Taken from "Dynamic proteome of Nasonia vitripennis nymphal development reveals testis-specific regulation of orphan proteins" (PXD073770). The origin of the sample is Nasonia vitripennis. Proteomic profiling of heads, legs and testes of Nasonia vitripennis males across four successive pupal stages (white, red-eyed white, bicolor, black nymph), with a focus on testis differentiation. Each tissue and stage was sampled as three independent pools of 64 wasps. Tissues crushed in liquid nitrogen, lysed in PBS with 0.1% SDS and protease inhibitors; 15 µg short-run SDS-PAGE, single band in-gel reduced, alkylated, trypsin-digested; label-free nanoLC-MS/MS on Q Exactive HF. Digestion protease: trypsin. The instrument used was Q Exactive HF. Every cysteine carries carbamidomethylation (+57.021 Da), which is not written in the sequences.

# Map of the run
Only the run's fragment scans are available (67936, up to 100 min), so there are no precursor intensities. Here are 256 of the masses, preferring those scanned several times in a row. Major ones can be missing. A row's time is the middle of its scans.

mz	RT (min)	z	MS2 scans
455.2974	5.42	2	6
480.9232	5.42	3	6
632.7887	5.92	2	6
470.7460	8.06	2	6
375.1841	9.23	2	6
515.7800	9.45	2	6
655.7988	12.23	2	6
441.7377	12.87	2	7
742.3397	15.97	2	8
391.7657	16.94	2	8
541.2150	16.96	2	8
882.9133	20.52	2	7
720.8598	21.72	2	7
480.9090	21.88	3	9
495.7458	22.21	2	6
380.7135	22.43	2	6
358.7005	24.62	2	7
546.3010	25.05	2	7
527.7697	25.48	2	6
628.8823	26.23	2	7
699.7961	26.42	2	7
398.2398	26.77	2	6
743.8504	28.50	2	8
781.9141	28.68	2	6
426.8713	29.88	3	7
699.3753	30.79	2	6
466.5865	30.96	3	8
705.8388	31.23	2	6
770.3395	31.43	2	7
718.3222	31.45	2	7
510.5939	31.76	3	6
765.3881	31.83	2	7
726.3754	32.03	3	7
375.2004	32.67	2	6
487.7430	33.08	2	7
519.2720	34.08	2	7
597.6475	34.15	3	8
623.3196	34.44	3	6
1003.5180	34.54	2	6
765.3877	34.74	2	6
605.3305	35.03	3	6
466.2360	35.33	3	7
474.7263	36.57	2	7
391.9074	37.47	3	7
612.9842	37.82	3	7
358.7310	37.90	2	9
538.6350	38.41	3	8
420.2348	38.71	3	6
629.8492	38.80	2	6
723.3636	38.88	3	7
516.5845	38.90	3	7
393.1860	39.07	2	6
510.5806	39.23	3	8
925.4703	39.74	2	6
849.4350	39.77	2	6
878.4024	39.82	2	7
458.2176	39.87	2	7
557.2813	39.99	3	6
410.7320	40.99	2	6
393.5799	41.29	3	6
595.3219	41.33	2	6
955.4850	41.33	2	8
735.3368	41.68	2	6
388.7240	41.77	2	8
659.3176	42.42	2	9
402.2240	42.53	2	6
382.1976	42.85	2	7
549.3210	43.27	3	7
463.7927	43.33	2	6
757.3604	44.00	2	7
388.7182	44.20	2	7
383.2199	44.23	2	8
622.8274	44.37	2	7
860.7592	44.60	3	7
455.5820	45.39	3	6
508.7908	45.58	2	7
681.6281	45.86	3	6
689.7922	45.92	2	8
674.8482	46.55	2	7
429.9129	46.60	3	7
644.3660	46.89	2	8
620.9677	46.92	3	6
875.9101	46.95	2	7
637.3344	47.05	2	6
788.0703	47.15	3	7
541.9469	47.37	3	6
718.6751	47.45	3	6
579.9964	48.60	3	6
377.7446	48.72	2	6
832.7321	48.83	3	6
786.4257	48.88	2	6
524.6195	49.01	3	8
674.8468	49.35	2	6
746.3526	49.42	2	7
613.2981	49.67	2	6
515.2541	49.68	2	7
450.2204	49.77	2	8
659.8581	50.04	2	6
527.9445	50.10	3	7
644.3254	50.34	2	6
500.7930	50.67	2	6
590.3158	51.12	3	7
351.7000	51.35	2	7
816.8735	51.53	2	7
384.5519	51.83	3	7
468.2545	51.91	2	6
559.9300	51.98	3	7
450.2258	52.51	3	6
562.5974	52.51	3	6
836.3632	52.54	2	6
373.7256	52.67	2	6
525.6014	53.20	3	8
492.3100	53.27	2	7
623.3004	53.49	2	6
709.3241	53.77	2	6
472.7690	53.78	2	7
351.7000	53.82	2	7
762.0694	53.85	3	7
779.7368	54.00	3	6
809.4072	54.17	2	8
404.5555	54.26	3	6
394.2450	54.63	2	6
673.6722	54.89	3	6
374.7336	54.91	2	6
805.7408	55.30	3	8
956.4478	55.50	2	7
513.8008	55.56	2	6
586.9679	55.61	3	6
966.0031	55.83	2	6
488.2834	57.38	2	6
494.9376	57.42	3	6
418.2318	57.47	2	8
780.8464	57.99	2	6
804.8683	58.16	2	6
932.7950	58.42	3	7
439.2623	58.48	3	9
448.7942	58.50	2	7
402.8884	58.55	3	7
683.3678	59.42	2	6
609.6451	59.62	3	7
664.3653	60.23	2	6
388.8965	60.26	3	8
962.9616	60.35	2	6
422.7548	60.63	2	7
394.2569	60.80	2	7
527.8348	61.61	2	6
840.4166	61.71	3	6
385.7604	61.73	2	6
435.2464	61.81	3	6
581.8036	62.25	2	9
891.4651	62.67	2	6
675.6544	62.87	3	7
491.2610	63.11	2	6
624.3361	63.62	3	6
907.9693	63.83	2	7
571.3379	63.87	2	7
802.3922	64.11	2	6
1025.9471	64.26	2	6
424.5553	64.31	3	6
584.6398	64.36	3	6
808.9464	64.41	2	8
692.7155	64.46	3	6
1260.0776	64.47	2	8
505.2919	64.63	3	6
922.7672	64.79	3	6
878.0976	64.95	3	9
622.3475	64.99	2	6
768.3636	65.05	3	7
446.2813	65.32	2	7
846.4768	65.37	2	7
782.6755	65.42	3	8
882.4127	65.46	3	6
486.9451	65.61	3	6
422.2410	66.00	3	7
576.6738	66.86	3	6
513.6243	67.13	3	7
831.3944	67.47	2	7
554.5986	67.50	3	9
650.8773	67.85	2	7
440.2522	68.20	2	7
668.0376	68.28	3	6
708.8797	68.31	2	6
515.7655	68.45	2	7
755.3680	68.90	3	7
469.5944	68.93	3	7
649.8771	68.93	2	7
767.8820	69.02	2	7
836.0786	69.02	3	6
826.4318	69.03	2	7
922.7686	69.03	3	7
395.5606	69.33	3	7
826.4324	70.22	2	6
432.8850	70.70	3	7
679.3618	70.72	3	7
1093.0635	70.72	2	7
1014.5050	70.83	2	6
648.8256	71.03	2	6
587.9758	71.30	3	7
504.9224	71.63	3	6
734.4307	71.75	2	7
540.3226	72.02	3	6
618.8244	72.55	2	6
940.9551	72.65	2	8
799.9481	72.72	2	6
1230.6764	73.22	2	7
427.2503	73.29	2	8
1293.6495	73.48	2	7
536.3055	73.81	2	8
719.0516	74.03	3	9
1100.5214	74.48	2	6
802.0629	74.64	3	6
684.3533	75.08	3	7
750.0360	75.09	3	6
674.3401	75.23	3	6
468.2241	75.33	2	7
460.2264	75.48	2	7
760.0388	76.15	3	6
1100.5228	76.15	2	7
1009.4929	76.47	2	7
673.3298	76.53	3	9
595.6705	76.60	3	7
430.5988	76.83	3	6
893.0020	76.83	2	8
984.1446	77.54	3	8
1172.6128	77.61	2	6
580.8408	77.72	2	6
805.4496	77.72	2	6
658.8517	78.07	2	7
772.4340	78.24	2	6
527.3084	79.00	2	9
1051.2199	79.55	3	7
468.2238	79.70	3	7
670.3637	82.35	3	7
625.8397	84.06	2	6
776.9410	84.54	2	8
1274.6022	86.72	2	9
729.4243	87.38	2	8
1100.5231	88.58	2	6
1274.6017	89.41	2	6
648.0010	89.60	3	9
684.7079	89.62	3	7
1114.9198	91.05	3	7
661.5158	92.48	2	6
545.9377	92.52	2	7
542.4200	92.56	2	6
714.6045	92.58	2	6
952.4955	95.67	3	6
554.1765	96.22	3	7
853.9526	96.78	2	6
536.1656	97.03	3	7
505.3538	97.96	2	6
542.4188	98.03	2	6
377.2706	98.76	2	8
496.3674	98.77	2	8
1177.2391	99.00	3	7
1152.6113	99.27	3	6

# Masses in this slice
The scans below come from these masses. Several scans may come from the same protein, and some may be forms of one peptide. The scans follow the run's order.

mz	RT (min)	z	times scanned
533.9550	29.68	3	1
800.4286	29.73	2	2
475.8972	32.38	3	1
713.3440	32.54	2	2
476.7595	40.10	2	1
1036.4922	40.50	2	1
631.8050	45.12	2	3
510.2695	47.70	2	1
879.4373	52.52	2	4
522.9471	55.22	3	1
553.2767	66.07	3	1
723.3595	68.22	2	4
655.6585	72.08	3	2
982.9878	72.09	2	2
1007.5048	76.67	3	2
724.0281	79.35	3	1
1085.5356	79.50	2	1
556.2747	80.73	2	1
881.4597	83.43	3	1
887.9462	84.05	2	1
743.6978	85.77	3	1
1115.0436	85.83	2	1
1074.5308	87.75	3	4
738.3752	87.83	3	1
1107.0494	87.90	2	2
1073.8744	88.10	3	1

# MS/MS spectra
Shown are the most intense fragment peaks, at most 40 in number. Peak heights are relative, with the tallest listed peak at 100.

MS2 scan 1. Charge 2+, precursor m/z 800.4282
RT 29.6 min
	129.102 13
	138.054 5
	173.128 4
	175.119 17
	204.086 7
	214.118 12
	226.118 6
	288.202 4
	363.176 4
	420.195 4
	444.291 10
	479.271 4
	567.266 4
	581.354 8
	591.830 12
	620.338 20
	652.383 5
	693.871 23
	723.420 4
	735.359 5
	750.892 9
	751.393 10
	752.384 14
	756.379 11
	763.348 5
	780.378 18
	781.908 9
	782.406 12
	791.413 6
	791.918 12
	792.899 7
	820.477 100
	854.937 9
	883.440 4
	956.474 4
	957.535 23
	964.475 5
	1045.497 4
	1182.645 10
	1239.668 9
Annotation: {"175.119": "y1+ +R", "288.202": "y2+ +L", "444.291": "y4+ +GV", "581.354": "y5+ +H", "652.383": "y6+ +A", "723.420": "y7+ +A", "820.477": "y8+ +P", "957.535": "y9+ +H", "479.271": "y9++", "1182.645": "y11+ +PQ", "591.830": "y11++", "1239.668": "y12+ +G", "620.338": "y12++", "693.871": "y13++ +F", "750.892": "y14++ +N", "214.118": "b2+ +VN", "780.378": "b7+", "763.348": "b7-NH3+", "752.384": "a7+", "791.918": "precursor-NH3++", "226.118": "internal PQ", "363.176": "internal PQH", "420.195": "internal GPQH", "751.393": "y14++ isotope"}
Candidate sequences:
#1 VNFGPQHPAAHGVLR (almost certain, 99%)
Protein: Complex I-49kD (100114733, A0A7M6UFJ3)

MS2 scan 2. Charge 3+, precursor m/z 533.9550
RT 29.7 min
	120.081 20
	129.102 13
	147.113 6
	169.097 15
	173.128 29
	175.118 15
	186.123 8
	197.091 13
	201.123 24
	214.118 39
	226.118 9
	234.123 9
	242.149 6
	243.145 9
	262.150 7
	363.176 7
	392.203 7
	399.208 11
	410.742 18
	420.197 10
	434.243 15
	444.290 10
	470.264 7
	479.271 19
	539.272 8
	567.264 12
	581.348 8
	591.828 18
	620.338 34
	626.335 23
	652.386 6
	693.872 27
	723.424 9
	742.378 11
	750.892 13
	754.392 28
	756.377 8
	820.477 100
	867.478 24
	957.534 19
The same neutral mass as scan 1, at another charge and at about the same time. Shared peaks include scan 1's y7+, y8+, y9+, y9++, y11++, y12++, y13++ and y14++.
Annotation: {"175.118": "y1+ +R", "444.290": "y4+ +GVL", "581.348": "y5+ +H", "652.386": "y6+ +A", "723.424": "y7+ +A", "820.477": "y8+ +P", "410.742": "y8++", "957.534": "y9+ +H", "479.271": "y9++", "591.828": "y11++ +PQ", "620.338": "y12++ +G", "693.872": "y13++ +F", "750.892": "y14++ +N", "214.118": "b2+ +VN", "742.378": "y14-NH3++", "197.091": "b2-NH3+", "186.123": "a2+", "169.097": "internal PA", "226.118": "internal PQ", "363.176": "internal PQH", "420.197": "internal GPQH", "120.081": "imm F"}
Candidate sequences:
#1 VNFGPQHPAAHGVLR (almost certain, 99%)
Protein: Complex I-49kD (100114733, A0A7M6UFJ3)

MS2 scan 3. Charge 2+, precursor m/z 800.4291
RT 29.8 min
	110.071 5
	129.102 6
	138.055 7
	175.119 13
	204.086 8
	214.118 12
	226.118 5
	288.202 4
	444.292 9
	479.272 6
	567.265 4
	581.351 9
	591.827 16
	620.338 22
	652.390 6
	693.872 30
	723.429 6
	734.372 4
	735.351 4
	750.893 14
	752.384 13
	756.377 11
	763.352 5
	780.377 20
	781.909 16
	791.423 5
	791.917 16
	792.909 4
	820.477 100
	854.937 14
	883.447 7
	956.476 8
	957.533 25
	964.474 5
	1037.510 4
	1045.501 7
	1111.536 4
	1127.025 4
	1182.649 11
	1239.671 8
The same neutral mass as scan 2, in a different charge state and at about the same time. The peaks in common include that scan's y7+, y8+, y9+, y9++, y11++, y12++, y13++ and y14++.
Annotation: {"175.119": "y1+ +R", "288.202": "y2+ +L", "444.292": "y4+ +GV", "581.351": "y5+ +H", "652.390": "y6+ +A", "723.429": "y7+ +A", "820.477": "y8+ +P", "957.533": "y9+ +H", "479.272": "y9++", "1182.649": "y11+ +PQ", "591.827": "y11++", "1239.671": "y12+ +G", "620.338": "y12++", "693.872": "y13++ +F", "750.893": "y14++ +N", "214.118": "b2+ +VN", "780.377": "b7+", "763.352": "b7-NH3+", "752.384": "a7+", "791.423": "precursor-H2O++", "791.917": "precursor-NH3++", "226.118": "internal PQ", "110.071": "imm H"}
Candidate sequences:
#1 VNFGPQHPAAHGVLR (almost certain, 99%)
Protein: Complex I-49kD (100114733, A0A7M6UFJ3)

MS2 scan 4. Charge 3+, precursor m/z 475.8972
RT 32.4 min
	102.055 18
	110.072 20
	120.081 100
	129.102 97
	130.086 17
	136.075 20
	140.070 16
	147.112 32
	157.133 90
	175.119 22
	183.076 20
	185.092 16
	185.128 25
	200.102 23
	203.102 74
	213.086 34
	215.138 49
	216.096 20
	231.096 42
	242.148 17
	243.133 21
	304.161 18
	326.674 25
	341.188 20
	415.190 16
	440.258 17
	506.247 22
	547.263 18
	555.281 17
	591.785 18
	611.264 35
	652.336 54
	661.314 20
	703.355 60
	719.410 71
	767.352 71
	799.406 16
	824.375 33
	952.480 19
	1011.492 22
Annotation: {"147.112": "y1+ +K", "341.188": "y3+ +HG", "440.258": "y4+ +V", "555.281": "y5+ +D", "652.336": "y6+ +P", "326.674": "y6++", "799.406": "y7+ +F", "1011.492": "y9+ +PD", "506.247": "y9++", "200.102": "b2+ +AQ", "415.190": "b4+ +NT", "129.102": "y1-H2O+", "130.086": "y1-NH3+", "183.076": "b2-NH3+", "110.072": "imm H", "120.081": "imm F"}
Candidate sequences:
#1 AQNTPDFPDVHGK (almost certain, 99%)
Protein: PCI domain-containing protein (A0A7M7M1Y4)

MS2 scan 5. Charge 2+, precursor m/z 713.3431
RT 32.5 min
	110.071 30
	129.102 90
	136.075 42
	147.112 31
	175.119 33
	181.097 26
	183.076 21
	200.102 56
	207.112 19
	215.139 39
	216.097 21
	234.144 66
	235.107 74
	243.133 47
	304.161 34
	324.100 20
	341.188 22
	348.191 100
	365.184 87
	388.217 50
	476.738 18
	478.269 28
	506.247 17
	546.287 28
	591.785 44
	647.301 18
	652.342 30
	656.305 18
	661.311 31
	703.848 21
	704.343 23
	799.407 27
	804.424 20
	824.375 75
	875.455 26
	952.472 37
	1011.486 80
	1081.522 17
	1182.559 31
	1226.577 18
The same neutral mass as scan 4, at another charge and at about the same time. The peaks in common include scan 4's b2+, y1+, y3+, y6+, y7+, y9+ and y9++.
Annotation: {"147.112": "y1+ +K", "341.188": "y3+ +HG", "652.342": "y6+ +PDV", "799.407": "y7+ +F", "1011.486": "y9+ +PD", "506.247": "y9++", "1226.577": "y11+ +NT", "200.102": "b2+ +AQ", "129.102": "y1-H2O+", "183.076": "b2-NH3+", "110.071": "imm H"}
Candidate sequences:
#1 AQNTPDFPDVHGK (almost certain, 99%)
Protein: PCI domain-containing protein (A0A7M7M1Y4)
Looks chimeric with: LETEKYDLEER (2+, m/z 712.85): y1+ 175.119, b2+ 243.133, y2+ 304.161, y4+ 546.287, y5+ 661.311, y6+ 824.375, y7+ 952.472, y9+ 1182.559

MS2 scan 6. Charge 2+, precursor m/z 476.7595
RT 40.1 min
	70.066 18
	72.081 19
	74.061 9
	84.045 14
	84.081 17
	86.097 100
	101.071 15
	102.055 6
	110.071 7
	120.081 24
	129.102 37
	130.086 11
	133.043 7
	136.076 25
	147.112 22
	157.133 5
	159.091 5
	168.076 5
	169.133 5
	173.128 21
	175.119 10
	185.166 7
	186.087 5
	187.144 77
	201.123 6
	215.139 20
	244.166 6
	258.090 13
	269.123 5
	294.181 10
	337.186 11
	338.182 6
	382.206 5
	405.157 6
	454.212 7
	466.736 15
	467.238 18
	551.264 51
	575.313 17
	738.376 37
Annotation: {"175.119": "y1+ +R", "575.313": "y5+", "738.376": "y6+ +Y", "215.139": "b2+ +TL", "74.061": "a1+", "187.144": "a2+", "84.045": "imm E-H2O", "86.097": "imm L/I", "102.055": "imm E", "136.076": "imm Y"}
Candidate sequences:
#1 TLYGEITR (highly likely, 90%)
Protein: Complex I-49kD (100114733, A0A7M6UFJ3)

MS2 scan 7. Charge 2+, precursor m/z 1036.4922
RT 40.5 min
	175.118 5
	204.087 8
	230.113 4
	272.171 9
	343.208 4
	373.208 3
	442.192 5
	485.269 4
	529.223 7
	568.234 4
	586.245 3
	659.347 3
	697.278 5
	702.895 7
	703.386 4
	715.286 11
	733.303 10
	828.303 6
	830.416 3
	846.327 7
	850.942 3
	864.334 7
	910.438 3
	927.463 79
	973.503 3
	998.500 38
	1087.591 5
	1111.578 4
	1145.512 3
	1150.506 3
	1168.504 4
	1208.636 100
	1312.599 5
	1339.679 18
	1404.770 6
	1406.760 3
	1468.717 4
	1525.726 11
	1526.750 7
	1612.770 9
Annotation: {"175.118": "y1+ +R", "272.171": "y2+ +P", "343.208": "y3+ +A", "659.347": "y6+ +TSQ", "830.416": "y8+ +GN", "927.463": "y9+ +P", "998.500": "y10+ +A", "1111.578": "y11+ +I", "1208.636": "y12+ +P", "1339.679": "y13+ +M", "1468.717": "y14+ +E", "1525.726": "y15+ +G", "1612.770": "y16+ +S", "733.303": "b7+", "864.334": "b8+ +M", "1145.512": "b11+ +PIA", "910.438": "y9-NH3+", "442.192": "b4-H2O+", "529.223": "b5-H2O+", "586.245": "b6-H2O+", "715.286": "b7-H2O+", "846.327": "b8-H2O+", "230.113": "internal TQ"}
Candidate sequences:
#1 ETTQSGEMPIAPGNTSQAPR (almost certain, 99%)
Protein: PCI domain-containing protein (A0A7M7M1Y4)

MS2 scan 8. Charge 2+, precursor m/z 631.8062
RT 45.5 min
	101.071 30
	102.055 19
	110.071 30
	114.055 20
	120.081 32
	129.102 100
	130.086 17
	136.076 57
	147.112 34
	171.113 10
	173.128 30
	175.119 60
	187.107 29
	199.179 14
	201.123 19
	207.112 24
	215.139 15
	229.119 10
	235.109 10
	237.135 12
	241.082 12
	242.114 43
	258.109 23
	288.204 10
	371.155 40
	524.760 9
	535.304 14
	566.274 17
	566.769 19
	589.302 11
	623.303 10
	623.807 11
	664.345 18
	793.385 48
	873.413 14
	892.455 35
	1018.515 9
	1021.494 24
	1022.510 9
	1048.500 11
Annotation: {"175.119": "y1+ +R", "535.304": "y4+ +TMK", "664.345": "y5+ +E", "793.385": "y6+ +E", "892.455": "y7+ +V", "1021.494": "y8+ +E", "114.055": "b1+ +(ac)-A", "242.114": "b2+ +Q", "371.155": "b3+ +E", "566.274": "y9-H2O++", "566.769": "y9-NH3++", "101.071": "imm Q", "102.055": "imm E"}
Candidate sequences:
#1 (ac)-AQEVEETMKR (almost certain, 99%)
Protein: Dynein light chain roadblock (100117753, A0A7M7LTS1)

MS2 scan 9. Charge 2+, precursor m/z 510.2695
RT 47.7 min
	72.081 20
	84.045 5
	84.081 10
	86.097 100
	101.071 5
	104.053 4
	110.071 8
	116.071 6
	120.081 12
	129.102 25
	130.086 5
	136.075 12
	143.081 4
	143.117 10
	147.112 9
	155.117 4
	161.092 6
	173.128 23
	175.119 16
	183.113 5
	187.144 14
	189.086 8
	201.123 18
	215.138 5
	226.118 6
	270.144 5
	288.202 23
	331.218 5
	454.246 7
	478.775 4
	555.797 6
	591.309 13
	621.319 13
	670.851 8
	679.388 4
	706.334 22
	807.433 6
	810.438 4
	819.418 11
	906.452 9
Annotation: {"175.119": "y1+ +R", "288.202": "y2+ +I", "591.309": "y5+ +TSD", "706.334": "y6+ +D", "819.418": "y7+ +I", "906.452": "y8+ +S", "201.123": "b2+ +LS", "183.113": "b2-H2O+", "173.128": "a2+", "161.092": "internal TS-CO", "189.086": "internal TS", "86.097": "imm L/I"}
Candidate sequences:
#1 LSIDTSDIR (highly likely, 90%)
Protein: Transmembrane protein 177 (100113831, A0A7M7G3T2)

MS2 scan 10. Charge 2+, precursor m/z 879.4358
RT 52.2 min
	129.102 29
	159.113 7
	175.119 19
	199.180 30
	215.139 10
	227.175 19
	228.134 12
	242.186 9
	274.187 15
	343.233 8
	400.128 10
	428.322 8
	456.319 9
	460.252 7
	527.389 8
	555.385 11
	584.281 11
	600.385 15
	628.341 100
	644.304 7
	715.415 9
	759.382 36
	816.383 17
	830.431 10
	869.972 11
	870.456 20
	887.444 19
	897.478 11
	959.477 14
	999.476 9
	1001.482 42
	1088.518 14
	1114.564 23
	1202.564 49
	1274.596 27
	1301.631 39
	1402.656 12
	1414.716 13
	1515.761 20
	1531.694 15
Annotation: {"175.119": "y1+ +R", "274.187": "y2+ +V", "460.252": "y4+ +GE", "628.341": "y6+ +PA", "759.382": "y7+ +M", "887.444": "y8+ +Q", "1001.482": "y9+ +N", "1114.564": "y10+ +L", "1274.596": "y11+ +C", "1402.656": "y12+ +Q", "1531.694": "y13+ +E", "227.175": "b2+ +II", "644.304": "b5+ +EQC", "199.180": "a2+", "228.134": "internal LN"}
Candidate sequences:
#1 IIEQCLNQMPAGEVR (almost certain, 99%)
Protein: Complex I-49kD (100114733, A0A7M6UFJ3)
Looks chimeric with: KLTIVNEEDDVNVIR (2+, m/z 878.97): b2+ 242.186, b3+ 343.233, b4+ 456.319, b5+ 555.385, y5+ 600.385, y7+ 830.431, y8+ 959.477, y9+ 1088.518, y10+ 1202.564, y11+ 1301.631, y12+ 1414.716, y13+ 1515.761

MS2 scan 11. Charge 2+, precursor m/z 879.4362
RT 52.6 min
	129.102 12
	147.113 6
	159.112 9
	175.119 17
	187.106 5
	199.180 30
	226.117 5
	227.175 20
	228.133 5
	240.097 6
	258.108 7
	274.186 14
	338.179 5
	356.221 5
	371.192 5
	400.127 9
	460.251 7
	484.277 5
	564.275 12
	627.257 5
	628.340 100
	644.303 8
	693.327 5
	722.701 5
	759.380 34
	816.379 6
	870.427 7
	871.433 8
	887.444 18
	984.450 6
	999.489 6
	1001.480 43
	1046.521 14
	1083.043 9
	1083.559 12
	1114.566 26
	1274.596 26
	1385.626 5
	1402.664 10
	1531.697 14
The same precursor as scan 10 and at about the same time. The peaks in common include that scan's y6+, y7+, y8+, y9+, y10+, y11+, y12+ and y13+.
Annotation: {"175.119": "y1+ +R", "274.186": "y2+ +V", "460.251": "y4+ +GE", "628.340": "y6+ +PA", "759.380": "y7+ +M", "887.444": "y8+ +Q", "1001.480": "y9+ +N", "1114.566": "y10+ +L", "1274.596": "y11+ +C", "1402.664": "y12+ +Q", "1531.697": "y13+ +E", "227.175": "b2+ +II", "356.221": "b3+ +E", "484.277": "b4+ +Q", "644.303": "b5+ +C", "871.433": "b7+ +LN", "999.489": "b8+ +Q", "371.192": "y7-H2O++", "984.450": "y9-NH3+", "1385.626": "y12-NH3+", "199.180": "a2+", "870.427": "precursor-H2O++", "226.117": "internal PAG", "228.133": "internal LN", "240.097": "internal EQ-H2O", "258.108": "internal EQ"}
Candidate sequences:
#1 IIEQCLNQMPAGEVR (almost certain, 99%)
Protein: Complex I-49kD (100114733, A0A7M6UFJ3)

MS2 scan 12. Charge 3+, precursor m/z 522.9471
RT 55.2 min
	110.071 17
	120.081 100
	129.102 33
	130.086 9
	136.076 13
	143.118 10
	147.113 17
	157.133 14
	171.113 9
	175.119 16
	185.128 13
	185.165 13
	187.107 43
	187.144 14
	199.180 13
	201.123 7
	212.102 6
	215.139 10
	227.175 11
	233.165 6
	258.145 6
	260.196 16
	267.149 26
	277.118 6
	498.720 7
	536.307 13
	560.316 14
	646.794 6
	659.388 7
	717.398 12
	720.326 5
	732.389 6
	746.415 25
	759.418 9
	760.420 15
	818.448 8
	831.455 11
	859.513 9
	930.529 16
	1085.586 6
Annotation: {"187.107": "y2+ +PA", "258.145": "y3+ +A", "267.149": "a2+", "120.081": "imm F"}
Candidate sequences:
#1 FFSELKLEGEKAPA as its M+1 isotope (less likely, 30%)
#2 LLREYQELM(ox)NIK as its M+1 isotope (less likely, 5%)
More than one peptide fits the precursor and some of the fragments.
Protein: Transmembrane protein 177 (100113831, A0A7M7G3T2), if the peptide is right

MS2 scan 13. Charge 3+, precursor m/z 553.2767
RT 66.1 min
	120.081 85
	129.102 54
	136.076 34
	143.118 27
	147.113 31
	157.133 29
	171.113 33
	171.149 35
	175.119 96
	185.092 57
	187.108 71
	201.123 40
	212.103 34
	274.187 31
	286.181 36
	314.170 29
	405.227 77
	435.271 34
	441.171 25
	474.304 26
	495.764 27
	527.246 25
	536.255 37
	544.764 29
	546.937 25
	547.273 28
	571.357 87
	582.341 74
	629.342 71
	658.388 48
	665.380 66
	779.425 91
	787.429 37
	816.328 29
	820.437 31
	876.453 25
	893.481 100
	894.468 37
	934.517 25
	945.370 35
Annotation: {"175.119": "y1+ +R", "435.271": "y3+ +FI", "582.341": "y4+ +F", "816.328": "b7-NH3+", "945.370": "b8-NH3+", "546.937": "precursor-H2O+++", "547.273": "precursor-NH3+++", "120.081": "imm F"}
Candidate sequences:
#1 QFNRDGDEIFFIR as its M+1 isotope (more likely than not, 80%)
Protein: Transmembrane protein 177 (100113831, A0A7M7G3T2), if the peptide is right

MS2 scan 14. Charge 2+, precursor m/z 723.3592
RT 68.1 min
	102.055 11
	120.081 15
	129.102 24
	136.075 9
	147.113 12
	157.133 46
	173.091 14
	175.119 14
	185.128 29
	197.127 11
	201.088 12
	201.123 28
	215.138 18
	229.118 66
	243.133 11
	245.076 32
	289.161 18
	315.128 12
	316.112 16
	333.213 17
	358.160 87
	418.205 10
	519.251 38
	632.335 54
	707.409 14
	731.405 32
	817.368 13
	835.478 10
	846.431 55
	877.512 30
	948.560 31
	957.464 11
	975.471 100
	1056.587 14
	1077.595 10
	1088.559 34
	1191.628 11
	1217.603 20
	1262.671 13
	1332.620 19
Annotation: {"175.119": "y1+ +R", "289.161": "y2+ +N", "418.205": "y3+ +E", "519.251": "y4+ +T", "632.335": "y5+ +L", "731.405": "y6+ +V", "846.431": "y7+ +D", "975.471": "y8+ +E", "1088.559": "y9+ +I", "1217.603": "y10+ +E", "1332.620": "y11+ +D", "229.118": "b2+ +ID", "358.160": "b3+ +E", "957.464": "y8-H2O+", "201.123": "a2+", "197.127": "internal LT-H2O", "215.138": "internal LT", "243.133": "internal EI", "245.076": "internal DE", "102.055": "imm E"}
Candidate sequences:
#1 IDEIEDVLTENR (almost certain, 99%)
Protein: Complex I-49kD (100114733, A0A7M6UFJ3)
Looks chimeric with: AIANEAGINFISVK (2+, m/z 723.90): y1+ 147.113, b2+ 185.128, y3+ 333.213, y6+ 707.409, y8+ 877.512, y10+ 1077.595, y11+ 1191.628, y12+ 1262.671

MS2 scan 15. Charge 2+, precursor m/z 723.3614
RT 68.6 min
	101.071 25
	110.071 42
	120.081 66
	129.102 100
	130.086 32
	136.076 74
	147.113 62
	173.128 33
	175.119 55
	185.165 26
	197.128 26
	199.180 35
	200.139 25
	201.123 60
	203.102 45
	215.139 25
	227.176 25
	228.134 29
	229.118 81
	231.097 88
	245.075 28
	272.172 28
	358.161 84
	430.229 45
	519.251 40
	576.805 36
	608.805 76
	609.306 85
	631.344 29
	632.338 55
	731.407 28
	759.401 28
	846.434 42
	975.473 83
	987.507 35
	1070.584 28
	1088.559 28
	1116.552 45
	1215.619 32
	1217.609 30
Same precursor as scan 14 and at about the same time. Shared peaks include scan 14's y1+, y4+, y5+, y6+, y7+, y8+, y9+ and y10+.
Annotation: {"175.119": "y1+ +R", "519.251": "y4+ +TEN", "632.338": "y5+ +L", "731.407": "y6+ +V", "846.434": "y7+ +D", "975.473": "y8+ +E", "1088.559": "y9+ +I", "1217.609": "y10+ +E", "609.306": "y10++", "229.118": "b2+ +ID", "358.161": "b3+ +E", "201.123": "a2+"}
Candidate sequences:
#1 IDEIEDVLTENR (almost certain, 99%)
Protein: Complex I-49kD (100114733, A0A7M6UFJ3)

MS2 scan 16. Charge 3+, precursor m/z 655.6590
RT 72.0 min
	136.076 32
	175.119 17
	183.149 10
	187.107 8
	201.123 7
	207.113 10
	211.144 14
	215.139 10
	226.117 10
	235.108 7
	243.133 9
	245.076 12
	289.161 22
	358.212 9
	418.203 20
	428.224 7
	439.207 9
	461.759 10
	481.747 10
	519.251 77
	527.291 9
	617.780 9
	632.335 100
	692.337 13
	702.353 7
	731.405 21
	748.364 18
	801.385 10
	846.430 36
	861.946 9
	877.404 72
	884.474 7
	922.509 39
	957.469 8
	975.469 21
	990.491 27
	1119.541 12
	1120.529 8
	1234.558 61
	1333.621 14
Against scan 15, the neutral mass is about 519.25 Da heavier. Recurring here: that scan's y1+, y4+, y5+, y6+, y7+ and y8+. Shifted by that mass: scan 15's b2+ to 748.364 (b6+ here), b3+ to 877.404 (b7+ here).
Annotation: {"175.119": "y1+ +R", "289.161": "y2+ +N", "418.203": "y3+ +E", "519.251": "y4+ +T", "632.335": "y5+ +L", "731.405": "y6+ +V", "846.430": "y7+ +D", "975.469": "y8+ +E", "235.108": "b2+ +YA", "748.364": "b6+", "877.404": "b7+ +E", "439.207": "b7++", "990.491": "b8+ +I", "1119.541": "b9+ +E", "1234.558": "b10+ +D", "617.780": "b10++", "1333.621": "b11+ +V", "957.469": "y8-H2O+", "207.113": "a2+", "215.139": "internal LT", "243.133": "internal EI", "245.076": "internal DE", "136.076": "imm Y"}
Candidate sequences:
#1 YAERIDEIEDVLTENR (almost certain, 99%)
Protein: Complex I-49kD (100114733, A0A7M6UFJ3)

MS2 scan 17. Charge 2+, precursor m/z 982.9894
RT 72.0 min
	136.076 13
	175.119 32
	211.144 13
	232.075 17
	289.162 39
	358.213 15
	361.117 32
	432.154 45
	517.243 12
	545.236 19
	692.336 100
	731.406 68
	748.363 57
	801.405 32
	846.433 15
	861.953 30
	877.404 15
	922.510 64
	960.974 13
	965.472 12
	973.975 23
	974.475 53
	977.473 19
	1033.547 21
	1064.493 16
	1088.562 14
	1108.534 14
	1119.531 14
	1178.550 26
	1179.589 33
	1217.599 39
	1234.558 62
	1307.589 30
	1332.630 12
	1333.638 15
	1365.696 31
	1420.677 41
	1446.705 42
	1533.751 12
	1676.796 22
Same neutral mass as scan 16, in a different charge state and at about the same time. Shared peaks include that scan's b7+, b9+, b10+, b11+, y1+, y2+, y6+ and y7+.
Annotation: {"175.119": "y1+ +R", "289.162": "y2+ +N", "731.406": "y6+", "846.433": "y7+ +D", "1088.562": "y9+ +IE", "1217.599": "y10+ +E", "1332.630": "y11+ +D", "801.405": "y13++ +RI", "748.363": "b6+", "877.404": "b7+ +E", "1119.531": "b9+ +IE", "1234.558": "b10+ +D", "1333.638": "b11+ +V", "1446.705": "b12+ +L", "1676.796": "b14+ +TE", "973.975": "precursor-H2O++", "974.475": "precursor-NH3++", "136.076": "imm Y"}
Candidate sequences:
#1 YAERIDEIEDVLTENR (highly likely, 90%)
Protein: Complex I-49kD (100114733, A0A7M6UFJ3)
Looks chimeric with: CAEAILENSGLDPEQYR (2+, m/z 982.95): b2+ 232.075, b3+ 361.117, b4+ 432.154, b5+ 545.236, y5+ 692.336, y8+ 977.473, y10+ 1178.550, y11+ 1307.589, y12+ 1420.677, y13+ 1533.751

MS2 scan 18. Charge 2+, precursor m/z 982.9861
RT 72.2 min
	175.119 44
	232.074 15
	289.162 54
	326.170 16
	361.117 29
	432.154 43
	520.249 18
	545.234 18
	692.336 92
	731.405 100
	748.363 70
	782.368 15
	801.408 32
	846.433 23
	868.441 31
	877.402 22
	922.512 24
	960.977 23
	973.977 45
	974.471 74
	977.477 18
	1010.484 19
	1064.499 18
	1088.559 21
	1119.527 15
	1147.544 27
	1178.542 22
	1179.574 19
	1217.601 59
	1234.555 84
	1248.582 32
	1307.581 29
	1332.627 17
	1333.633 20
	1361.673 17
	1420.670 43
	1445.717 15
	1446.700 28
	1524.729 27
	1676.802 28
The same neutral mass as scan 16, at another charge and at about the same time. Recurring here: scan 16's b7+, b9+, b10+, b11+, y1+, y2+, y6+ and y7+.
Annotation: {"175.119": "y1+ +R", "289.162": "y2+ +N", "731.405": "y6+", "846.433": "y7+ +D", "1088.559": "y9+ +IE", "1217.601": "y10+ +E", "1332.627": "y11+ +D", "1445.717": "y12+ +I", "801.408": "y13++ +R", "520.249": "b4+", "748.363": "b6+ +ID", "877.402": "b7+ +E", "1119.527": "b9+ +IE", "1234.555": "b10+ +D", "1333.633": "b11+ +V", "1446.700": "b12+ +L", "1676.802": "b14+ +TE", "973.977": "precursor-H2O++", "974.471": "precursor-NH3++"}
Candidate sequences:
#1 YAERIDEIEDVLTENR (almost certain, 99%)
Protein: Complex I-49kD (100114733, A0A7M6UFJ3)

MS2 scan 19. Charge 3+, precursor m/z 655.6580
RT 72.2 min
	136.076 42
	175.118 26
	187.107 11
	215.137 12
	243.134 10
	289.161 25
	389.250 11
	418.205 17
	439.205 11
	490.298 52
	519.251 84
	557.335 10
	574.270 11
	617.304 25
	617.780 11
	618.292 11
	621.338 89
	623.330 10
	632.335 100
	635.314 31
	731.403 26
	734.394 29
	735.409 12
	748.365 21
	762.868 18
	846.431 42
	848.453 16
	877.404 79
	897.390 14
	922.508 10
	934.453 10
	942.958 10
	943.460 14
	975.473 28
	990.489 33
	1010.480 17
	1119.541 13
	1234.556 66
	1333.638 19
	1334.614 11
The same precursor as scan 16 and at about the same time. Recurring here: that scan's y1+, y2+, y3+, y4+, y5+, y6+, y7+ and y8+.
Annotation: {"175.118": "y1+ +R", "289.161": "y2+ +N", "418.205": "y3+ +E", "519.251": "y4+ +T", "632.335": "y5+ +L", "731.403": "y6+ +V", "846.431": "y7+ +D", "975.473": "y8+ +E", "748.365": "b6+", "877.404": "b7+ +E", "439.205": "b7++", "990.489": "b8+ +I", "1234.556": "b10+ +ED", "617.780": "b10++", "215.137": "internal LT", "243.134": "internal EI", "136.076": "imm Y"}
Candidate sequences:
#1 YAERIDEIEDVLTENR (almost certain, 99%)
Protein: Complex I-49kD (100114733, A0A7M6UFJ3)

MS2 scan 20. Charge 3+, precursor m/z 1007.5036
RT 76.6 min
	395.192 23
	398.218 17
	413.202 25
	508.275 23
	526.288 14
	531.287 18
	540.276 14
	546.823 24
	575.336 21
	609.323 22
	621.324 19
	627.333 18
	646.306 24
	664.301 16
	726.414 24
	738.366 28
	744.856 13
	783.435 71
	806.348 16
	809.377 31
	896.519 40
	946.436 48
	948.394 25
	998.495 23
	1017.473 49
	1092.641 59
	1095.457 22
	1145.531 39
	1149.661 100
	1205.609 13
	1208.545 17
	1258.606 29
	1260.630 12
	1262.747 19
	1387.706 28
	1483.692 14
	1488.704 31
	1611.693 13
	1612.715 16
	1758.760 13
Annotation: {"726.414": "y7+", "783.435": "y8+ +G", "896.519": "y9+ +I", "1092.641": "y11+ +PV", "546.823": "y11++", "1149.661": "y12+ +G", "575.336": "y12++", "1262.747": "y13+ +I", "1260.630": "y23++", "664.301": "b6+", "1611.693": "b14+", "806.348": "b14++", "1758.760": "b15+ +F"}
Candidate sequences:
#1 AGSVWYPDKEYADEFIGPVIGPAEGKPK (highly likely, 90%)
Protein: Complex I-49kD (100114733, A0A7M6UFJ3)

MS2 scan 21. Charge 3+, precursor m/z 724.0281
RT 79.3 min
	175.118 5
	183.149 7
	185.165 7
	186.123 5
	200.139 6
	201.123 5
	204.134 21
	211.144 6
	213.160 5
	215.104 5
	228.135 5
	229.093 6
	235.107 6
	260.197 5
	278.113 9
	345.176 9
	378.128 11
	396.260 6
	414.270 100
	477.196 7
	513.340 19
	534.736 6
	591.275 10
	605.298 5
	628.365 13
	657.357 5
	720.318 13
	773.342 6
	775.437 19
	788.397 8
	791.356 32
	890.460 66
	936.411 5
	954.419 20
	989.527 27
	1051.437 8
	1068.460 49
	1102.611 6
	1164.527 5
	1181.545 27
Annotation: {"204.134": "y2+ +GK", "414.270": "y4+ +PI", "513.340": "y5+ +V", "628.365": "y6+ +D", "775.437": "y7+ +F", "890.460": "y8+ +D", "989.527": "y9+ +V", "1102.611": "y10+ +L", "345.176": "b3+ +KSE", "605.298": "b5+ +PY", "720.318": "b6+ +D", "791.356": "b7+ +A", "954.419": "b8+ +Y", "1068.460": "b9+ +N", "534.736": "b9++", "1181.545": "b10+ +L", "591.275": "b10++", "186.123": "y2-H2O+", "396.260": "y4-H2O+", "773.342": "b7-H2O+", "936.411": "b8-H2O+", "1051.437": "b9-NH3+", "1164.527": "b10-NH3+", "183.149": "internal PI-CO", "185.165": "internal LV-CO", "200.139": "internal NL-CO", "211.144": "internal PI", "213.160": "internal LV", "215.104": "internal VD", "228.135": "internal NL", "235.107": "internal AY", "278.113": "internal YN", "378.128": "internal DFD", "477.196": "internal SEPY"}
Candidate sequences:
#1 KSEPYDAYNLVDFDVPIGK (almost certain, 99%)
Protein: Complex I-49kD (100114733, A0A7M6UFJ3)

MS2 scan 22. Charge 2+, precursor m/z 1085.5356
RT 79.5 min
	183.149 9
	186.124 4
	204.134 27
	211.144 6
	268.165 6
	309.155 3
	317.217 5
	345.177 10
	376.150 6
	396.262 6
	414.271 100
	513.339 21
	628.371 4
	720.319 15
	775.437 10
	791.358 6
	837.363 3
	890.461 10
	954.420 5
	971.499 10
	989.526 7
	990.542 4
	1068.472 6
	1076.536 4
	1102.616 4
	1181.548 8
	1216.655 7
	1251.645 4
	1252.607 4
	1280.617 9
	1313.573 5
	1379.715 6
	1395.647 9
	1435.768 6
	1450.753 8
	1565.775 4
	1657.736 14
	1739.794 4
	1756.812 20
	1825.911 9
The same neutral mass as scan 21, at another charge and at about the same time. Recurring here: scan 21's y2+, y4+, y5+, y6+, y7+, y8+, y9+ and y10+.
Annotation: {"204.134": "y2+ +GK", "317.217": "y3+ +I", "414.271": "y4+ +P", "513.339": "y5+ +V", "628.371": "y6+ +D", "775.437": "y7+ +F", "890.461": "y8+ +D", "989.526": "y9+ +V", "1102.616": "y10+ +L", "1216.655": "y11+ +N", "1379.715": "y12+ +Y", "1450.753": "y13+ +A", "1565.775": "y14+ +D", "1825.911": "y16+ +PY", "345.177": "b3+ +KSE", "720.319": "b6+ +PYD", "791.358": "b7+ +A", "954.420": "b8+ +Y", "1068.472": "b9+ +N", "1181.548": "b10+ +L", "1280.617": "b11+ +V", "1395.647": "b12+ +D", "1657.736": "b14+ +FD", "1756.812": "b15+ +V", "186.124": "y2-H2O+", "396.262": "y4-H2O+", "1739.794": "b15-NH3+", "1076.536": "precursor-H2O++", "183.149": "internal PI-CO", "211.144": "internal PI", "268.165": "internal PIG", "376.150": "internal PYD"}
Candidate sequences:
#1 KSEPYDAYNLVDFDVPIGK (almost certain, 99%)
Protein: Complex I-49kD (100114733, A0A7M6UFJ3)

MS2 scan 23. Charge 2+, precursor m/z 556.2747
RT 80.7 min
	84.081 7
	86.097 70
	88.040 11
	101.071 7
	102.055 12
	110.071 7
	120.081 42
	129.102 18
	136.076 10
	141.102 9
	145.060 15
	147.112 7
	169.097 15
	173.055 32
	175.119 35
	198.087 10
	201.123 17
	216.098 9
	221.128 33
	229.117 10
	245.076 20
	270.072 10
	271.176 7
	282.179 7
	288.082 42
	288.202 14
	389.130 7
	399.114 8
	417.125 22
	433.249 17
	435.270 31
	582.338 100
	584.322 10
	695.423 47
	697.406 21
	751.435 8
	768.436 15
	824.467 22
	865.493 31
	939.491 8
Annotation: {"175.119": "y1+ +R", "288.202": "y2+ +I", "435.270": "y3+ +F", "582.338": "y4+ +F", "695.423": "y5+ +I", "824.467": "y6+ +E", "939.491": "y7+ +D", "173.055": "b2+ +DG", "288.082": "b3+ +D", "417.125": "b4+ +E", "271.176": "y2-NH3+", "270.072": "b3-H2O+", "399.114": "b4-H2O+", "88.040": "a1+", "145.060": "a2+", "389.130": "a4+", "245.076": "internal DE", "86.097": "imm L/I", "102.055": "imm E", "120.081": "imm F"}
Candidate sequences:
#1 DGDEIFFIR (almost certain, 99%)
Protein: Transmembrane protein 177 (100113831, A0A7M7G3T2)

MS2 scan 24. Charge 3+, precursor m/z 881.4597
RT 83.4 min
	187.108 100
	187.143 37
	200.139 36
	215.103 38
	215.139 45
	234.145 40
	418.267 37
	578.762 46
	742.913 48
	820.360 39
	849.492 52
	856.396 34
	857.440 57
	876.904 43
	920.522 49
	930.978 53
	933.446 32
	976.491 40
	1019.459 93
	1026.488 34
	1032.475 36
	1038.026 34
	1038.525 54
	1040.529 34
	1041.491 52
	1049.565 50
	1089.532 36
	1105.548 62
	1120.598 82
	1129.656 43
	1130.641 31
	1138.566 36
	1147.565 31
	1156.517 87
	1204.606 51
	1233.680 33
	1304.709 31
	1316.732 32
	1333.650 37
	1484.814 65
Annotation: {"234.145": "y2+ +SK", "1316.732": "y12+", "1484.814": "y14+ +PA", "742.913": "y14++", "1120.598": "y20++", "856.396": "b7+", "1019.459": "b8+ +Y", "1156.517": "b9+ +H", "578.762": "b9++", "820.360": "b14++", "876.904": "b15++ +L", "933.446": "b16++ +L", "1041.491": "b18++ +ES", "1147.565": "b20++ +LV", "215.139": "y4-NH3++", "1032.475": "b18-H2O++", "1138.566": "b20-H2O++"}
Candidate sequences:
#1 DREPINMYHPAAEDLLESLVLSK as its M+2 isotope (highly likely, 90%)
Protein: Transmembrane protein 177 (100113831, A0A7M7G3T2)

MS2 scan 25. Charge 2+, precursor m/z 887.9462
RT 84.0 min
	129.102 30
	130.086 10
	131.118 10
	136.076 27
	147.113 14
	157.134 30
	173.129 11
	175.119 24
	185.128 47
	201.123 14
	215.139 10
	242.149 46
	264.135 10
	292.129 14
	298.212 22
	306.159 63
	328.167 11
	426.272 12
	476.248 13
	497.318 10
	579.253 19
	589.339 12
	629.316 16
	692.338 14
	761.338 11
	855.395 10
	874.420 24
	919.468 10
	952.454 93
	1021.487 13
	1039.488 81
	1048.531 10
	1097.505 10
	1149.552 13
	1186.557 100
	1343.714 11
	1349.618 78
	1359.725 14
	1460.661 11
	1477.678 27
Annotation: {"175.119": "y1+ +R", "306.159": "y2+ +M", "579.253": "y5+ +SAD", "692.338": "y6+ +L", "855.395": "y7+ +Y", "952.454": "y8+ +P", "1039.488": "y9+ +S", "1186.557": "y10+ +F", "1349.618": "y11+ +Y", "1477.678": "y12+ +Q", "185.128": "b2+ +AL", "298.212": "b3+ +I", "426.272": "b4+ +Q", "589.339": "b5+ +Y", "1460.661": "y12-NH3+", "157.134": "a2+", "173.129": "internal LS-CO", "201.123": "internal LS", "242.149": "internal IQ", "264.135": "internal QY-CO", "292.129": "internal QY", "136.076": "imm Y"}
Candidate sequences:
#1 ALIQYFSPYLSADMR (almost certain, 99%)
Protein: PCI domain-containing protein (A0A7M7M1Y4)

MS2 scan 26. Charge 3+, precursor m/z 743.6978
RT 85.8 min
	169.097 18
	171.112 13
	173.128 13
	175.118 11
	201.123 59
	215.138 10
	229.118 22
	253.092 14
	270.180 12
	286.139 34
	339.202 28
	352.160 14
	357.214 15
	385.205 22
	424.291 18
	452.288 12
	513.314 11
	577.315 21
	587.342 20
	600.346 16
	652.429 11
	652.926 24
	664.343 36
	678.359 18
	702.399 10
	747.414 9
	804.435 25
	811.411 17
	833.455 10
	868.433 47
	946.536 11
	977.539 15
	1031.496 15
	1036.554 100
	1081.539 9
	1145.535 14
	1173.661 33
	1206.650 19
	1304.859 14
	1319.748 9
Annotation: {"175.118": "y1+ +R", "577.315": "y5+", "664.343": "y6+ +S", "811.411": "y7+ +F", "868.433": "y8+ +G", "1031.496": "y9+ +Y", "1145.535": "y10+ +N", "229.118": "b2+ +DI", "286.139": "b3+ +G", "385.205": "b4+ +V", "513.314": "y5-CH4SO+", "600.346": "y6-CH4SO+", "747.414": "y7-CH4SO+", "804.435": "y8-CH4SO+", "1081.539": "y10-CH4SO+", "201.123": "a2+", "357.214": "a4+", "270.180": "internal IGV"}
Candidate sequences:
#1 DIGVISAEDALNYGFSGVM(ox)VR (almost certain, 99%)
Protein: Complex I-49kD (100114733, A0A7M6UFJ3)

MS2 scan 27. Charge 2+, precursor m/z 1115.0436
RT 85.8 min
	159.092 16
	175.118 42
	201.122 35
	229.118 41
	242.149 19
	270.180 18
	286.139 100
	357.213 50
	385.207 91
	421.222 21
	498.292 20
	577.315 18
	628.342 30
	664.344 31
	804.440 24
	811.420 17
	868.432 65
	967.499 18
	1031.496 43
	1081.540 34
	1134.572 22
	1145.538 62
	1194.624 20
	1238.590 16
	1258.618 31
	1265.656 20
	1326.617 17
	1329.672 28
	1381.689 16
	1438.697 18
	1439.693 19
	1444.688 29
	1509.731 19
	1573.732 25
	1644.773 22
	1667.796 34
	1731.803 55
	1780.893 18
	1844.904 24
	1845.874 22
The same neutral mass as scan 26, in a different charge state and at about the same time. Shared peaks include scan 26's b4+, y1+, y5+, y6+, y7+, y8+, y9+ and y10+.
Annotation: {"175.118": "y1+ +R", "421.222": "y3+ +M(ox)V", "577.315": "y5+ +GV", "664.344": "y6+ +S", "811.420": "y7+ +F", "868.432": "y8+ +G", "1031.496": "y9+ +Y", "1145.538": "y10+ +N", "1258.618": "y11+ +L", "1329.672": "y12+ +A", "1444.688": "y13+ +D", "1573.732": "y14+ +E", "1644.773": "y15+ +A", "1731.803": "y16+ +S", "1844.904": "y17+ +I", "229.118": "b2+ +DI", "286.139": "b3+ +G", "385.207": "b4+ +V", "498.292": "b5+ +I", "804.440": "y8-CH4SO+", "967.499": "y9-CH4SO+", "1081.540": "y10-CH4SO+", "1194.624": "y11-CH4SO+", "1265.656": "y12-CH4SO+", "1509.731": "y14-CH4SO+", "1667.796": "y16-CH4SO+", "1780.893": "y17-CH4SO+", "201.122": "a2+", "357.213": "a4+", "270.180": "internal IGV"}
Candidate sequences:
#1 DIGVISAEDALNYGFSGVM(ox)VR (almost certain, 99%)
Protein: Complex I-49kD (100114733, A0A7M6UFJ3)

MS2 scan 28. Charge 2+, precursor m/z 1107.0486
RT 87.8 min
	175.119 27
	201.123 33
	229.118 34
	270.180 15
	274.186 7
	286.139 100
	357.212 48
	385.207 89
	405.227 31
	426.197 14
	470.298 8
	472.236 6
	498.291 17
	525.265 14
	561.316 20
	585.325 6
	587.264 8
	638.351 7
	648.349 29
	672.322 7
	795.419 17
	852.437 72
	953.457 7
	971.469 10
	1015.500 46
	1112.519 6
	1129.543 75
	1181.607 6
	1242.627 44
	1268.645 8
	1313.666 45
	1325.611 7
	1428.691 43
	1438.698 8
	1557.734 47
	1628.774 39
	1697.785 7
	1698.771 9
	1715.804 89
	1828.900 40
Compared with scan 26, the neutral mass is about 15.99 Da lighter. The peaks in common include scan 26's b2+, b3+, b4+ and y1+. Moved by the same mass: scan 26's y5+ to 561.316, y6+ to 648.349, y7+ to 795.419, y8+ to 852.437, y9+ to 1015.500.
Annotation: {"175.119": "y1+ +R", "274.186": "y2+ +V", "405.227": "y3+ +M", "561.316": "y5+ +GV", "648.349": "y6+ +S", "795.419": "y7+ +F", "852.437": "y8+ +G", "1015.500": "y9+ +Y", "1129.543": "y10+ +N", "1242.627": "y11+ +L", "1313.666": "y12+ +A", "1428.691": "y13+ +D", "1557.734": "y14+ +E", "1628.774": "y15+ +A", "1715.804": "y16+ +S", "1828.900": "y17+ +I", "229.118": "b2+ +DI", "286.139": "b3+ +G", "385.207": "b4+ +V", "498.291": "b5+ +I", "585.325": "b6+ +S", "971.469": "b10+", "1112.519": "y10-NH3+", "1697.785": "y16-H2O+", "1698.771": "y16-NH3+", "638.351": "b7-H2O+", "953.457": "b10-H2O+", "201.123": "a2+", "357.212": "a4+", "470.298": "a5+", "270.180": "internal IGV"}
Candidate sequences:
#1 DIGVISAEDALNYGFSGVMVR (almost certain, 99%)
Protein: Complex I-49kD (100114733, A0A7M6UFJ3)

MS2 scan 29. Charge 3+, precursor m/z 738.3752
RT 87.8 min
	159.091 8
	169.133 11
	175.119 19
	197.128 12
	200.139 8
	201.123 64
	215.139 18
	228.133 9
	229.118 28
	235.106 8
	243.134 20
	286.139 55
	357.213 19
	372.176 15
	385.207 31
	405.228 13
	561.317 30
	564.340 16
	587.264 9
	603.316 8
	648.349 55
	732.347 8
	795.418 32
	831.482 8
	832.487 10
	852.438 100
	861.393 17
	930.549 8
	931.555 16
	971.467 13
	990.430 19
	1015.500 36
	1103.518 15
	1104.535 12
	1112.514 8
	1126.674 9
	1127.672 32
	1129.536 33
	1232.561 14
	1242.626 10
The same neutral mass as scan 28, in a different charge state and at about the same time. Recurring here: that scan's y3+, y5+, y6+, y7+, y8+, y9+, y10+ and y11+.
Annotation: {"175.119": "y1+ +R", "405.228": "y3+ +MV", "561.317": "y5+ +GV", "648.349": "y6+ +S", "795.418": "y7+ +F", "852.438": "y8+ +G", "1015.500": "y9+ +Y", "1129.536": "y10+ +N", "1242.626": "y11+ +L", "229.118": "b2+ +DI", "286.139": "b3+ +G", "385.207": "b4+ +V", "971.467": "b10+", "1112.514": "y10-NH3+", "201.123": "a2+", "357.213": "a4+", "200.139": "internal LN-CO", "228.133": "internal LN", "235.106": "internal FS"}
Candidate sequences:
#1 DIGVISAEDALNYGFSGVMVR (highly likely, 90%)
Protein: Complex I-49kD (100114733, A0A7M6UFJ3)
Looks chimeric with: IEELEEEVEAER (2+, m/z 737.85): b2+ 243.134, b3+ 372.176, y6+ 732.347, y7+ 861.393, y8+ 990.430, y9+ 1103.518, y10+ 1232.561

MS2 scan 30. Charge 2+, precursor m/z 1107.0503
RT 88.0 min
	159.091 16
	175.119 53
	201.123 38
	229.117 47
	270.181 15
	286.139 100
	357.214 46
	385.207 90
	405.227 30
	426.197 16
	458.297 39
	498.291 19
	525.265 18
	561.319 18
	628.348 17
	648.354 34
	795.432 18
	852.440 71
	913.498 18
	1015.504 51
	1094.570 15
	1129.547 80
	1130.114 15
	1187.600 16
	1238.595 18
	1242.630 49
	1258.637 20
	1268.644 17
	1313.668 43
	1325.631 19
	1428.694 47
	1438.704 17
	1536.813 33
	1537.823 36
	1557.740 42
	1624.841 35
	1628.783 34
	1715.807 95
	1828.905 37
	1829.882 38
Same precursor as scan 28 and at about the same time. Shared peaks include that scan's y10+, y11+, y12+, y13+, y14+, y15+, y16+ and y17+.
Annotation: {"175.119": "y1+ +R", "405.227": "y3+ +MV", "561.319": "y5+ +GV", "648.354": "y6+ +S", "852.440": "y8+ +GF", "1015.504": "y9+ +Y", "1129.547": "y10+ +N", "1242.630": "y11+ +L", "1313.668": "y12+ +A", "1428.694": "y13+ +D", "1557.740": "y14+ +E", "1628.783": "y15+ +A", "1715.807": "y16+ +S", "1828.905": "y17+ +I", "229.117": "b2+ +DI", "286.139": "b3+ +G", "385.207": "b4+ +V", "498.291": "b5+ +I", "201.123": "a2+", "357.214": "a4+", "270.181": "internal IGV"}
Candidate sequences:
#1 DIGVISAEDALNYGFSGVMVR (almost certain, 99%)
Protein: Complex I-49kD (100114733, A0A7M6UFJ3)

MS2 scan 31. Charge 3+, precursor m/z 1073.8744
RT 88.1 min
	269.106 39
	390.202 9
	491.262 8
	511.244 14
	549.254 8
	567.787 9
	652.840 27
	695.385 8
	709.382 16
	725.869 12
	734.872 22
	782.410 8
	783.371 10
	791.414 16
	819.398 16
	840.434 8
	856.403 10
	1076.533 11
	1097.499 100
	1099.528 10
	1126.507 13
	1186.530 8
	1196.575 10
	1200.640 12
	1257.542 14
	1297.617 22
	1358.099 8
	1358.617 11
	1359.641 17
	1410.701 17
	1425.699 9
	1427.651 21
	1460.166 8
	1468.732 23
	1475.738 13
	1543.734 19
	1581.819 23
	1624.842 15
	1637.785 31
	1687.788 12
Annotation: {"491.262": "y4+", "783.371": "y6+ +YE", "1126.507": "y9+ +DDI", "1257.542": "y10+ +M", "1427.651": "y12+ +GL", "1637.785": "y14+ +PL", "819.398": "y14++", "1475.738": "y27++", "269.106": "b2+ +MH", "1468.732": "b14+", "734.872": "b14++", "1581.819": "b15+ +L", "791.414": "b15++", "725.869": "b14-H2O++", "782.410": "b15-H2O++"}
Candidate sequences:
#1 MHTAYVRPGGVALDLPLGLMDDIYEWASK as its M+1 isotope (highly likely, 90%)
Protein: Complex I-49kD (100114733, A0A7M6UFJ3)

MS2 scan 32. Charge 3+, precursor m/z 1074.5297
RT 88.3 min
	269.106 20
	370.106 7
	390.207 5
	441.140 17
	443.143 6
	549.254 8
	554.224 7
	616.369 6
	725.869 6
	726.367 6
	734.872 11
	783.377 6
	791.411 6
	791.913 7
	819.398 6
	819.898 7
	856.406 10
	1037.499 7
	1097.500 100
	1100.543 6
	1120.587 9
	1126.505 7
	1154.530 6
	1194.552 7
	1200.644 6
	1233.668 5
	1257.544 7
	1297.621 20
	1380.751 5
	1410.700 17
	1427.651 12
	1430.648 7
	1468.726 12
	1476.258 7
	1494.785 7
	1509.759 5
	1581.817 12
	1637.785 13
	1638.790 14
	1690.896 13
Annotation: {"1126.505": "y9+", "1257.544": "y10+ +M", "1427.651": "y12+ +GL", "1637.785": "y14+ +PL", "819.398": "y14++", "269.106": "b2+ +MH", "1468.726": "b14+", "734.872": "b14++", "1581.817": "b15+ +L", "791.411": "b15++", "725.869": "b14-H2O++", "726.367": "b14-H2O++ isotope", "791.913": "b15++ isotope", "819.898": "y14++ isotope", "1638.790": "y14+ isotope"}
Candidate sequences:
#1 MHTAYVRPGGVALDLPLGLMDDIYEWASK as its M+3 isotope (highly likely, 90%)
Protein: Complex I-49kD (100114733, A0A7M6UFJ3)

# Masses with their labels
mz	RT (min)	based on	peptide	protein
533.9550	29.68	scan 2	VNFGPQHPAAHGVLR	Complex I-49kD (A0A7M6UFJ3)
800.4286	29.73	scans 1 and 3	VNFGPQHPAAHGVLR	Complex I-49kD (A0A7M6UFJ3)
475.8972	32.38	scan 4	AQNTPDFPDVHGK	PCI domain-containing protein (A0A7M7M1Y4)
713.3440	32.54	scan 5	AQNTPDFPDVHGK	PCI domain-containing protein (A0A7M7M1Y4)
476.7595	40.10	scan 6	TLYGEITR	Complex I-49kD (A0A7M6UFJ3)
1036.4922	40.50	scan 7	ETTQSGEMPIAPGNTSQAPR	PCI domain-containing protein (A0A7M7M1Y4)
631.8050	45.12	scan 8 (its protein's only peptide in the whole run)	(ac)-AQEVEETMKR	Dynein light chain roadblock (A0A7M7LTS1) (rests on one peptide)
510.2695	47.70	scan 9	LSIDTSDIR	Transmembrane protein 177 (A0A7M7G3T2)
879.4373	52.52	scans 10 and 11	IIEQCLNQMPAGEVR	Complex I-49kD (A0A7M6UFJ3)
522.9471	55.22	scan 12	FFSELKLEGEKAPA as its M+1 isotope (only a guess)	Transmembrane protein 177 (A0A7M7G3T2), if the peptide is right
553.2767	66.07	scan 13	QFNRDGDEIFFIR as its M+1 isotope (uncertain)	Transmembrane protein 177 (A0A7M7G3T2), if the peptide is right
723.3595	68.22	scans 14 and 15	IDEIEDVLTENR	Complex I-49kD (A0A7M6UFJ3)
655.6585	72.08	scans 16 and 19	YAERIDEIEDVLTENR	Complex I-49kD (A0A7M6UFJ3)
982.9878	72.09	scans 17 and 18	YAERIDEIEDVLTENR	Complex I-49kD (A0A7M6UFJ3)
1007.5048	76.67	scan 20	AGSVWYPDKEYADEFIGPVIGPAEGKPK	Complex I-49kD (A0A7M6UFJ3)
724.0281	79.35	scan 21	KSEPYDAYNLVDFDVPIGK	Complex I-49kD (A0A7M6UFJ3)
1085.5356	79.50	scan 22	KSEPYDAYNLVDFDVPIGK	Complex I-49kD (A0A7M6UFJ3)
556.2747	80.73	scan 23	DGDEIFFIR	Transmembrane protein 177 (A0A7M7G3T2)
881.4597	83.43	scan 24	DREPINMYHPAAEDLLESLVLSK as its M+2 isotope	Transmembrane protein 177 (A0A7M7G3T2)
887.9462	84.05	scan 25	ALIQYFSPYLSADMR	PCI domain-containing protein (A0A7M7M1Y4)
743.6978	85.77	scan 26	DIGVISAEDALNYGFSGVM(ox)VR	Complex I-49kD (A0A7M6UFJ3)
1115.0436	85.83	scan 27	DIGVISAEDALNYGFSGVM(ox)VR	Complex I-49kD (A0A7M6UFJ3)
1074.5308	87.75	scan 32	MHTAYVRPGGVALDLPLGLMDDIYEWASK as its M+3 isotope	Complex I-49kD (A0A7M6UFJ3)
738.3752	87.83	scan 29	DIGVISAEDALNYGFSGVMVR	Complex I-49kD (A0A7M6UFJ3)
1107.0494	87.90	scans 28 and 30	DIGVISAEDALNYGFSGVMVR	Complex I-49kD (A0A7M6UFJ3)
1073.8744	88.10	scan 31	MHTAYVRPGGVALDLPLGLMDDIYEWASK as its M+1 isotope	Complex I-49kD (A0A7M6UFJ3)

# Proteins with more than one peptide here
- Scans 1, 2, 3, 6, 10, 11, 14, 15, 16, 17, 18, 19, 20, 21, 22, 26, 27, 28, 29, 30, 31 and 32: 9 peptides of Complex I-49kD (100114733, A0A7M6UFJ3). These scans cover residues 37-64, 86-100, 176-183, 226-270, 278-298, 308-326 and 347-361 of its 467 residues.
- Scans 4, 5, 7 and 25: 3 peptides of PCI domain-containing protein (A0A7M7M1Y4). These scans cover residues 216-228, 362-376 and 461-480 of its 481 residues.
- Scans 9, 23 and 24: 3 peptides of Transmembrane protein 177 (100113831, A0A7M7G3T2). These scans cover residues 119-127, 131-153 and 279-287 of its 312 residues. Scans 12 and 13 may belong here too.